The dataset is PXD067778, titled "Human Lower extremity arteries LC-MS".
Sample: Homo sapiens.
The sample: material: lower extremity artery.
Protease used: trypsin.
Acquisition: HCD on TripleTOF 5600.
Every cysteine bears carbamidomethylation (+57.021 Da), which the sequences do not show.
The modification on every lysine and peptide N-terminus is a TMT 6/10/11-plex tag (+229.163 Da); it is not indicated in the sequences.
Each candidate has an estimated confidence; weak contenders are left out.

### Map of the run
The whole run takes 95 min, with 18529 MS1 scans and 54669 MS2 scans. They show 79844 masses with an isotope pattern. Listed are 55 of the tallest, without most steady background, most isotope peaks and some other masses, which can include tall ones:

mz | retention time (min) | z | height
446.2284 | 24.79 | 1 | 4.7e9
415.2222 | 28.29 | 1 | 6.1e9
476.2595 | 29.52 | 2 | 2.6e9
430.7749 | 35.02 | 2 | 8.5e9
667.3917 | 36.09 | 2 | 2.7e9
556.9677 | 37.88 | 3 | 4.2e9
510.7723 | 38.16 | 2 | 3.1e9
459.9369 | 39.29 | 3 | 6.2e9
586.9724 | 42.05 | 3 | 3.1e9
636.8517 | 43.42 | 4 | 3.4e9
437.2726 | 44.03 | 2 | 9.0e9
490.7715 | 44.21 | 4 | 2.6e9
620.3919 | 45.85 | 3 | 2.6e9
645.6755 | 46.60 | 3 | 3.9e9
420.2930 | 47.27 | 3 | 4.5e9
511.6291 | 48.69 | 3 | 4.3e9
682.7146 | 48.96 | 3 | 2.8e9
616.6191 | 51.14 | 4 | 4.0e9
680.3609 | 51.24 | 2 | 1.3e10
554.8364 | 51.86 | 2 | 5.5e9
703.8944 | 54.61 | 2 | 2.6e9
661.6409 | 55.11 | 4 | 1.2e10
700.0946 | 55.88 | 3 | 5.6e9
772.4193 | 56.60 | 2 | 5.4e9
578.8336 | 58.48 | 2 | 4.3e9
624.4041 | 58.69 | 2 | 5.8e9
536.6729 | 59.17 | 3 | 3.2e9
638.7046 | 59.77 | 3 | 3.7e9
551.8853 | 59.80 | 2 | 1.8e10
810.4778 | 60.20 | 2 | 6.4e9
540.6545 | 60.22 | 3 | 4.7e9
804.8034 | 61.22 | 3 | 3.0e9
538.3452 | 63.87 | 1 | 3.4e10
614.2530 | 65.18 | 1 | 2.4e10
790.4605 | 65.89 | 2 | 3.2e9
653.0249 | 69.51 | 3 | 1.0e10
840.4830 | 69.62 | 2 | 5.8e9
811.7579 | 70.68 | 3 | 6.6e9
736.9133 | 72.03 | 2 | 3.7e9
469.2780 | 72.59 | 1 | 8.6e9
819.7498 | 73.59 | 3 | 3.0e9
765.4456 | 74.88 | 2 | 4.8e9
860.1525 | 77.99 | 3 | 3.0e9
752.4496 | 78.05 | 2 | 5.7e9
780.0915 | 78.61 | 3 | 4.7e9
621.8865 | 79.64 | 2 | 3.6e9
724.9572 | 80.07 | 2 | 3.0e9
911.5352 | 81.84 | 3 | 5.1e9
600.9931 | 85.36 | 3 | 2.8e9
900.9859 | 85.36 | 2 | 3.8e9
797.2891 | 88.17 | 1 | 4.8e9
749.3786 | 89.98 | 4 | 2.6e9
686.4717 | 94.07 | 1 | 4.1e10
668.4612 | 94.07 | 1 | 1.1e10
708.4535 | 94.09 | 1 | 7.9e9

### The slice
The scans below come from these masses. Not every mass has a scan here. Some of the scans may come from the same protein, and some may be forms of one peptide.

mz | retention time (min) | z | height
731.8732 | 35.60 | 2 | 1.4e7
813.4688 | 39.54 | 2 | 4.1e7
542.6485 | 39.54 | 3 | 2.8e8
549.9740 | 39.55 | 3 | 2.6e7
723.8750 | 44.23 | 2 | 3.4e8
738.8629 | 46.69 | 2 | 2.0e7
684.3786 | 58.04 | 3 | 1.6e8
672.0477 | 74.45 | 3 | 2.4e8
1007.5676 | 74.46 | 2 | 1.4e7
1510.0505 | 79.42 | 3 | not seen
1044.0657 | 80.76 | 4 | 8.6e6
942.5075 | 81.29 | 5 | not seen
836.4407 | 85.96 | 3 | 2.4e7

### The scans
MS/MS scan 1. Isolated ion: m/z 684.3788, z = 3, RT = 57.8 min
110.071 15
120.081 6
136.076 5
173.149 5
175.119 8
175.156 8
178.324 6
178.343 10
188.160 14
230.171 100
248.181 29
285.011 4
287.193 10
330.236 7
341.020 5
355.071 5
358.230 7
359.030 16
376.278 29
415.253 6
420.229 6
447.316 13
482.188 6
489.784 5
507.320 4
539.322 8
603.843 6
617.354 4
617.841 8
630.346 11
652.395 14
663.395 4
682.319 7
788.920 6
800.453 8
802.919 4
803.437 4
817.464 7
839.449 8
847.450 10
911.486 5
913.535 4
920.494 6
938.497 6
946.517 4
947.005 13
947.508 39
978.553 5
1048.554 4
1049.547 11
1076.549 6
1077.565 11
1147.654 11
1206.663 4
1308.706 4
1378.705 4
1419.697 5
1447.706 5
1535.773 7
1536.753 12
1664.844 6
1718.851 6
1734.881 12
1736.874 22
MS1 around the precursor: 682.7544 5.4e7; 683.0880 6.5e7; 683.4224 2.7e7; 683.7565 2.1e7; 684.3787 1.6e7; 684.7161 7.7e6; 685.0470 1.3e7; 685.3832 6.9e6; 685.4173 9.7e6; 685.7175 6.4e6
Top hit: GAGTGGLGLAVEGPSEAK + a sodium ion in place of a proton (+21.982 Da) (site open) (0.90)
Marked peaks:
ion	m/z
cleaved tag	230.171
b1	287.193
a2	330.236
b2	358.230
y1	376.278
b3	415.253
y2	447.316
b6	630.346
y4	663.395
b8	800.453
y6	817.464
y16 2+	847.450
b9	913.535
y8-H2O	1049.547
y11	1308.706

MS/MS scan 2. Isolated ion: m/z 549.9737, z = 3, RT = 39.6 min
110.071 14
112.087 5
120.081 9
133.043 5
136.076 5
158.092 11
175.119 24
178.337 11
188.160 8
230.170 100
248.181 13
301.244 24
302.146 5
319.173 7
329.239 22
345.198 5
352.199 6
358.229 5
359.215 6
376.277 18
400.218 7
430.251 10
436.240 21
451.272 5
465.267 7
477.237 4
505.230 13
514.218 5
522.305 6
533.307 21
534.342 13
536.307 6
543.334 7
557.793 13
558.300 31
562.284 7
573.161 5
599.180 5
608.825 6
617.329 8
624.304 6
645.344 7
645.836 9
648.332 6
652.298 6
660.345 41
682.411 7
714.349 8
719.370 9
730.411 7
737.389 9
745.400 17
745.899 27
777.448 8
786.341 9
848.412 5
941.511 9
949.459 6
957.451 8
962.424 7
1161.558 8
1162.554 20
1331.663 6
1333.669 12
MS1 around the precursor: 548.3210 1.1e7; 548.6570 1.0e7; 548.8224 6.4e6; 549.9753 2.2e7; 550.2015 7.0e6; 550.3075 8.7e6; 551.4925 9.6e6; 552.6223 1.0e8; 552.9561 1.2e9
Top hit: EALRTEADTISGR (0.90)
Marked peaks:
ion	m/z
immonium R-NH3	112.087
y1-NH3	158.092
y1	175.119
cleaved tag	230.170
y3-NH3	302.146
y3	319.173
b1	359.215
b2	430.251
b6 2+	465.267
y5	533.307
b3	543.334
b8 2+	558.300
b9 2+	608.825
y12 2+	645.344
y6	648.332
b4-NH3	682.411
y7	719.370
b12 2+	737.389
y8	848.412
y9	949.459

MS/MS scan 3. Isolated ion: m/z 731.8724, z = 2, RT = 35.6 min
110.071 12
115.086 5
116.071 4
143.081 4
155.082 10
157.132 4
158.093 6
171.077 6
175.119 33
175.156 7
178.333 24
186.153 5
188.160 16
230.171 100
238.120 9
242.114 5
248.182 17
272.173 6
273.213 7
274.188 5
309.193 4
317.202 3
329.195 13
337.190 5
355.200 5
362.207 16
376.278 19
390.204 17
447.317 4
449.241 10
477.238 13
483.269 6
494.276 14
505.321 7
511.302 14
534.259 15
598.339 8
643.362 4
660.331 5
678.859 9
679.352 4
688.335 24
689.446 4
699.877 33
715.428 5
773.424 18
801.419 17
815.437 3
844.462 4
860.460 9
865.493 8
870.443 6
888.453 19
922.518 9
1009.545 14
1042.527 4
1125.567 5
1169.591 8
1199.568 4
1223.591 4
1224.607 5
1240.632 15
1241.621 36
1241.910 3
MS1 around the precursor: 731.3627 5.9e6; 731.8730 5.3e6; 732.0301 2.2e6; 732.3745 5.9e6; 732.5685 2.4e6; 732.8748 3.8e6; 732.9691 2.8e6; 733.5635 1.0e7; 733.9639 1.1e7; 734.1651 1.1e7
Top hit: CSGPGLSPGM[Oxidation]VR (0.99)
Marked peaks:
ion	m/z
y1-NH3	158.093
y1	175.119
cleaved tag	230.171
internal-SGP	242.114
y2	274.188
internal-PGLS	355.200
a1	362.207
b1	390.204
a2	449.241
b2	477.238
y5-CH4SO	511.302
b3	534.259
y6-CH4SO	598.339
b5	688.335
precursor-CH4SO 2+	699.877
a6	773.424
b6	801.419
a7	860.460
y9-CH4SO	865.493
b7-H2O	870.443
b7	888.453
y10-CH4SO	922.518
y11-CH4SO	1009.545
b9	1042.527
b10-CH4SO	1125.567

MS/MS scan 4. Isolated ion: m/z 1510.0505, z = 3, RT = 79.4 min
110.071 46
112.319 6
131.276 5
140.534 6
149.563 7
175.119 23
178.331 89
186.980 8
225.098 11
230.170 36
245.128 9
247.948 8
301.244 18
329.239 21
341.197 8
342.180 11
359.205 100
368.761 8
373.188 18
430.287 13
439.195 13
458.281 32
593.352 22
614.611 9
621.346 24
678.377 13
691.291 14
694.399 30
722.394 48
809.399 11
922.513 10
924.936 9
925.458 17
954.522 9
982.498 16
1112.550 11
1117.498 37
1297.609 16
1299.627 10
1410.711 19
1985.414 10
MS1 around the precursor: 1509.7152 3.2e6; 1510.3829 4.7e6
Top hit: VEYTPYEEGLHSVDVTYDGSPVPSSPFQVPVTEGCDPSR selected as M+2 (0.90)
Marked peaks:
ion	m/z
immonium H	110.071
y1	175.119
internal-HS	225.098
cleaved tag	230.170
y2-NH3	245.128
a1	301.244
b1	329.239
y3-H2O	341.197
y3-NH3	342.180
y3	359.205
internal-PFQ	373.188
a2	430.287
internal-HSVD	439.195
b2	458.281
a3	593.352
b3	621.346
y6	691.291
a4	694.399
b4	722.394
b14 2+	924.936
b6	982.498
y10	1117.498
b9	1297.609
b10	1410.711

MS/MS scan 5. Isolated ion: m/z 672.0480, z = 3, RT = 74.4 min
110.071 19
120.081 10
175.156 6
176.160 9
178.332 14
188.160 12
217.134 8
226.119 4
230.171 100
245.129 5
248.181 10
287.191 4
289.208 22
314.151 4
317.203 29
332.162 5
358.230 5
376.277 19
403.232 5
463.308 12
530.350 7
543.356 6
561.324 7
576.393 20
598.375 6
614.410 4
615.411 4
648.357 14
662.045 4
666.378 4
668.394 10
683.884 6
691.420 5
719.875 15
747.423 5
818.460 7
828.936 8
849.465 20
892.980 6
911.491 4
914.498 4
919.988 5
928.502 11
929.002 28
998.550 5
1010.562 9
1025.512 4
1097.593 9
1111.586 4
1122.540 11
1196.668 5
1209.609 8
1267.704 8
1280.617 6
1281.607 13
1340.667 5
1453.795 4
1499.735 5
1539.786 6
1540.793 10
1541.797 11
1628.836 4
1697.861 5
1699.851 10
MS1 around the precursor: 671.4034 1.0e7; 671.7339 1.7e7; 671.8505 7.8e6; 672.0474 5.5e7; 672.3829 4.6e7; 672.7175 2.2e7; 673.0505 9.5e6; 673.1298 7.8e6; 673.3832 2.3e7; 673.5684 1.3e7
Top hit: SPFSVAVSPSLDLSK and a sodium ion in place of a proton (+21.982 Da), position not fixed by the fragments (0.90)
Marked peaks:
ion	m/z
immonium F	120.081
cleaved tag	230.171
a1	289.208
internal-PFS-H2O	314.151
b1	317.203
internal-PFS	332.162
y1	376.277
y2	463.308
b3	561.324
y3	576.393
b4	648.357
precursor-NH3 3+	666.378
y11 2+	683.884
b5	747.423
b6	818.460
y14 2+	849.465
y7	1010.562
y8	1097.593
y9	1196.668
y10	1267.704
y12	1453.795

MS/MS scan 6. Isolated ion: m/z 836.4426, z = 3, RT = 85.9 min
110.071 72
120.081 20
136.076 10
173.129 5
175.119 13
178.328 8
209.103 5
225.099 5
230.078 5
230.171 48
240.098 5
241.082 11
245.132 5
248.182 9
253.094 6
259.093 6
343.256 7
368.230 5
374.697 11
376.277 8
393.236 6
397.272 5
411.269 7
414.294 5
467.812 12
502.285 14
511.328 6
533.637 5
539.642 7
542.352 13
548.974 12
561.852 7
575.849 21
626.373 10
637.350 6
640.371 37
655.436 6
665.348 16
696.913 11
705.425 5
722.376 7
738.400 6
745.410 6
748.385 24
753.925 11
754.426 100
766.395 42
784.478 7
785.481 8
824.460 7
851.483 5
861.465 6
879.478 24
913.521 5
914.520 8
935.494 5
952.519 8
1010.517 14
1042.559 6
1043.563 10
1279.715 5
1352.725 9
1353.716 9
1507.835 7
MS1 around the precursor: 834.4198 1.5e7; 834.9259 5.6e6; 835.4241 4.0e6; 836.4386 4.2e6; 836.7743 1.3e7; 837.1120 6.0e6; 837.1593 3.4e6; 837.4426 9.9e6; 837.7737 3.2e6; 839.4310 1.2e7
Top hit: GAGSYTIMVLFADQAT[Dehydrated]PTSPIR (0.15); GAGSYTIMVLFADQATPT[Dehydrated]SPIR (0.15); GAGSYTIMVLFADQATPTS[Dehydrated]PIR (0.10)
Marked peaks (top candidate):
ion	m/z
immonium F	120.081
immonium Y	136.076
y1	175.119
cleaved tag	230.171
y3-NH3	368.230
b4	502.285
a5	637.350
b5	665.348
a6	738.400
b6-H2O	748.385
b6	766.395
y8	824.460
a7	851.483
b7-H2O	861.465
b7	879.478
y9-NH3	935.494
y9	952.519
b8	1010.517

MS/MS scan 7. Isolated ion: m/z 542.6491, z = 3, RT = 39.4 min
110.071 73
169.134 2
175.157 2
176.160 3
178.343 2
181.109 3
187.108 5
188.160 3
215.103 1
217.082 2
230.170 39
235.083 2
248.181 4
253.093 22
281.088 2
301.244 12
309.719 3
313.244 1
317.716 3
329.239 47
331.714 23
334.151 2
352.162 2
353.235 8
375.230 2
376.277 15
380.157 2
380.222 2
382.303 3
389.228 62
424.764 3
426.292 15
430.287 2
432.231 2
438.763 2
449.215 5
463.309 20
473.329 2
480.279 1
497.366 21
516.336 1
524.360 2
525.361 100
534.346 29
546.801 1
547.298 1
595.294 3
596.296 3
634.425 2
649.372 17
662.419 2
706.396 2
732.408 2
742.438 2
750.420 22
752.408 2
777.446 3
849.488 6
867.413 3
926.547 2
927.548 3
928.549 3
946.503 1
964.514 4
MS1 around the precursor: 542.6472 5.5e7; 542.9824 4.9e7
Top hit: VPVHDVTDASK (0.99)
Marked peaks:
ion	m/z
immonium H	110.071
internal-DV-CO	187.108
internal-DV	215.103
internal-TD	217.082
cleaved tag	230.170
internal-HD	253.093
a1	301.244
b1	329.239
b4 2+	331.714
internal-VHD	352.162
y1	376.277
b5-H2O 2+	380.222
b5 2+	389.228
b2	426.292
b6 2+	438.763
internal-PVHD	449.215
y2	463.309
b7-H2O 2+	480.279
a3	497.366
y3-H2O	516.336
b3	525.361
y3	534.346
b8 2+	546.801
b8 2+ isotope	547.298
a4	634.425
y4	649.372
b4	662.419
y5-H2O	732.408
y5	750.420
b5	777.446
y6	849.488
y7-H2O	946.503
y7	964.514

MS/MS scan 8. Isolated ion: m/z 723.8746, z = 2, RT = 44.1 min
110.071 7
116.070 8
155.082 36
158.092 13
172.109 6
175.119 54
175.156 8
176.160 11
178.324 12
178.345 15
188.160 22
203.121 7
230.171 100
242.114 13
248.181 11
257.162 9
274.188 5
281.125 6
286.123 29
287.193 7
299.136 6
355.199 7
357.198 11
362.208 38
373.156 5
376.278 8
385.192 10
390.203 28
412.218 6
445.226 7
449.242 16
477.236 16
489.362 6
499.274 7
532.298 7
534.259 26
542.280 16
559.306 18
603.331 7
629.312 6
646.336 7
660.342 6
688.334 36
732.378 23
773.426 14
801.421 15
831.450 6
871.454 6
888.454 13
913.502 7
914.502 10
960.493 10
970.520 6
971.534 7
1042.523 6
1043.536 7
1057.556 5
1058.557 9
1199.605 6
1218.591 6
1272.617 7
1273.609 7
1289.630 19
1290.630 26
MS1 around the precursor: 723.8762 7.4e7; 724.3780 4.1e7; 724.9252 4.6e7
Against scan 3, the neutral mass is about 16.00 Da lighter. Shared peaks include scan 3's b2, b3, b5, b6, b7, b9, y1 and y2.
Top hit: CSGPGLSPGMVR (0.99)
Marked peaks:
ion	m/z
y1-NH3	158.092
y1	175.119
cleaved tag	230.171
internal-SGP	242.114
y2-NH3	257.162
y2	274.188
internal-PGM	286.123
internal-SGPG	299.136
internal-PGLS	355.199
a1	362.208
internal-SPGM	373.156
internal-PGMV	385.192
b1	390.203
y4-NH3	445.226
a2	449.242
b2	477.236
b3	534.259
y5-NH3	542.280
y5	559.306
y6-NH3	629.312
y6	646.336
a5	660.342
b5	688.334
a6	773.426
b6	801.421
b7	888.454
y9	913.502
y10	970.520
b9	1042.523
b9 isotope	1043.536
y11	1057.556
b11	1272.617

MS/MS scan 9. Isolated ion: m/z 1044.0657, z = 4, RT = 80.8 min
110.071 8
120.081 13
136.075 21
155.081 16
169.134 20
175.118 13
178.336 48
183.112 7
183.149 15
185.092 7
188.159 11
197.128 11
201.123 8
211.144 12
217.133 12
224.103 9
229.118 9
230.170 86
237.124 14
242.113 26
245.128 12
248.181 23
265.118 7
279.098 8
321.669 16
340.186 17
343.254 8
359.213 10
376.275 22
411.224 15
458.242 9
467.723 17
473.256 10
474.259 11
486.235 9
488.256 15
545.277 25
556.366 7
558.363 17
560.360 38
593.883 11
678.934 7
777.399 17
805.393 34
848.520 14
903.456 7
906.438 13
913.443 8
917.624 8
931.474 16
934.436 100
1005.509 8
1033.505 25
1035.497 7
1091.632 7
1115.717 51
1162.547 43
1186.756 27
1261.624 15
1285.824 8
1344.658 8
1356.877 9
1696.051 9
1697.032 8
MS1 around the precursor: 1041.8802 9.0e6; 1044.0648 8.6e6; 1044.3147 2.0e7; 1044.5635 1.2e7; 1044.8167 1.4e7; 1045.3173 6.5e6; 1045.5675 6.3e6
Top hit: EEGPYEVEVTYDGVPVPGSPFPLEAVAPTKPSK (0.99)
Marked peaks:
ion	m/z
immonium F	120.081
immonium Y	136.075
internal-GP	155.081
internal-VP-CO	169.134
internal-VT-H2O	183.112
internal-PL-CO	183.149
internal-SP	185.092
internal-VP	197.128
internal-VT	201.123
internal-PL	211.144
internal-PF-CO	217.133
internal-PGS-H2O	224.103
internal-EV	229.118
cleaved tag	230.170
internal-TY-CO	237.124
internal-PGS	242.113
internal-PF	245.128
internal-TY	265.118
internal-YD	279.098
internal-PLE	340.186
b1	359.213
y1	376.275
internal-PLEA	411.224
internal-PGSPF	486.235
b2	488.256
b3	545.277
internal-PTK	556.366
y6 2+	558.363
y3	560.360
y7 2+	593.883
y9 2+	678.934
a5	777.399
b5	805.393
y12 2+	848.520
a6	906.438
y4	917.624
b6	934.436
a7	1005.509
b7	1033.505
y6	1115.717
b8	1162.547
y7	1186.756
b9	1261.624
y8	1285.824
b10-H2O	1344.658
y12	1696.051

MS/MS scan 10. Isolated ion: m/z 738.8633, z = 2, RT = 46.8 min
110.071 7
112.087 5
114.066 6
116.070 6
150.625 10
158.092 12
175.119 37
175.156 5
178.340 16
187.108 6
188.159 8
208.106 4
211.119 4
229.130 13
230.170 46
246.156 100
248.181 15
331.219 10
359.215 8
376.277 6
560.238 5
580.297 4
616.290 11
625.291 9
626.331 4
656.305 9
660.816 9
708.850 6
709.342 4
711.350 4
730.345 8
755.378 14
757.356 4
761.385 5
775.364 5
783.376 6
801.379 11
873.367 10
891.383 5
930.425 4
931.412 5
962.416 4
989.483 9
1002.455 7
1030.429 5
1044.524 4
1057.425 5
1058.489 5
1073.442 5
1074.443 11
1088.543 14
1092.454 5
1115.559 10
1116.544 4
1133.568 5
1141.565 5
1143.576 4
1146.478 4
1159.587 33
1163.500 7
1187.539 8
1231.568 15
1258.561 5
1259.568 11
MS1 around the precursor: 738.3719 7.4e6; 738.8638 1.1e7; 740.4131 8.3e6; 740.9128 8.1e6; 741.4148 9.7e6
Top hit: EATTEFSVDAR and a sodium ion in place of a proton (+21.982 Da), position not fixed by the fragments (0.90)
Marked peaks:
ion	m/z
immonium R-NH3	112.087
y1-NH3	158.092
y1	175.119
y2-NH3	229.130
cleaved tag	230.170
y2	246.156
a1	331.219
b1	359.215
precursor-NH3 2+	730.345
a5	755.378
b5	783.376
b6	930.425
a8	1088.543
b8	1116.544
b9	1231.568

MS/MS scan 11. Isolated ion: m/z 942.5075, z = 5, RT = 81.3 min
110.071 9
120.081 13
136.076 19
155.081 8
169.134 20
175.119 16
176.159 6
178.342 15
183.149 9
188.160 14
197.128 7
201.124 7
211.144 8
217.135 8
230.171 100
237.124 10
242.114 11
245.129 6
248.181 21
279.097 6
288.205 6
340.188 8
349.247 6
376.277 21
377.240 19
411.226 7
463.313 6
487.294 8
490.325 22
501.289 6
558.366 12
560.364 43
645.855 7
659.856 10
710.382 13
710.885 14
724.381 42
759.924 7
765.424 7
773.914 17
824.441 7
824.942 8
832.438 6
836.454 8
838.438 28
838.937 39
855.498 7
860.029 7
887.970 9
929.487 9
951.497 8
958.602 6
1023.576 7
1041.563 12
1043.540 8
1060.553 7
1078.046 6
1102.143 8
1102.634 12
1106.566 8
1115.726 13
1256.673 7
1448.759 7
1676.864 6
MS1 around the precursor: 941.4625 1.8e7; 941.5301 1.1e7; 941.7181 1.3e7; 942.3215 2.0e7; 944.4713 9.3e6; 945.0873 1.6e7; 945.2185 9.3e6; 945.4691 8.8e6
Top hit: FLPREEGPYEVEVTYDGVPVPGSPFPLEAVAPTKPSK with a sodium ion in place of a proton (+21.982 Da) (unlocalised) (0.40)
Marked peaks:
ion	m/z
immonium F	120.081
immonium Y	136.076
cleaved tag	230.171
internal-PGS	242.114
a1	349.247
y1	376.277
b1	377.240
y2	463.313
b2	490.325
b6 2+	501.289
y6 2+	558.366
y3	560.364
b9 2+	659.856
b10 2+	724.381
b11 2+	773.914
b12 2+	838.438
b12 2+ isotope	838.937
b5-NH3	855.498
b13 2+	887.970
b14-H2O 2+	929.487
b7-NH3	1041.563
y17 2+	1102.143
y6	1115.726
b28 2+	1676.864

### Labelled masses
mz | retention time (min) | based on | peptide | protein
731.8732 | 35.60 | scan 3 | CSGPGLSPGM[Oxidation]VR | FLNA
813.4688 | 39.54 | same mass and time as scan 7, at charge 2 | VPVHDVTDASK | FLNA
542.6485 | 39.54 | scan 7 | VPVHDVTDASK | FLNA
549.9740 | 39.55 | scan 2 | EALRTEADTISGR | -
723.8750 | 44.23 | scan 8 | CSGPGLSPGMVR | FLNA
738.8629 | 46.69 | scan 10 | EATTEFSVDAR, carrying a sodium ion in place of a proton (+21.982 Da) at an undetermined site | FLNA
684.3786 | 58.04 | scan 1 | GAGTGGLGLAVEGPSEAK plus a sodium ion in place of a proton (+21.982 Da), site not determined | FLNA
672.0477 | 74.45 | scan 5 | SPFSVAVSPSLDLSK with a sodium ion in place of a proton (+21.982 Da); the site is not settled | FLNA
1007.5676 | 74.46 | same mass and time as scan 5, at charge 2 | SPFSVAVSPSLDLSK plus a sodium ion in place of a proton (+21.982 Da), site not determined | FLNA
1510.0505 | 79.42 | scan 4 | VEYTPYEEGLHSVDVTYDGSPVPSSPFQVPVTEGCDPSR selected as M+2 | FLNA
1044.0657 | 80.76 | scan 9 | EEGPYEVEVTYDGVPVPGSPFPLEAVAPTKPSK | FLNA
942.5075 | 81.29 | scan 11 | FLPREEGPYEVEVTYDGVPVPGSPFPLEAVAPTKPSK plus a sodium ion in place of a proton (+21.982 Da), site not determined (only a guess) | FLNA, if the peptide is right
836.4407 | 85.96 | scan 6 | GAGSYTIMVLFADQAT[Dehydrated]PTSPIR (only a guess) | FLNA, if the peptide is right

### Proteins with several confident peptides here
- Scans 1, 3, 4, 5, 7, 8, 9 and 10: 7 peptides of Filamin-A (FLNA, P21333). These scans cover residues 959-973, 1037-1069, 1273-1283, 1319-1357, 1382-1399, 1440-1450 and 1453-1464 of its 2647 residues. Scans 6 and 11 may belong here too.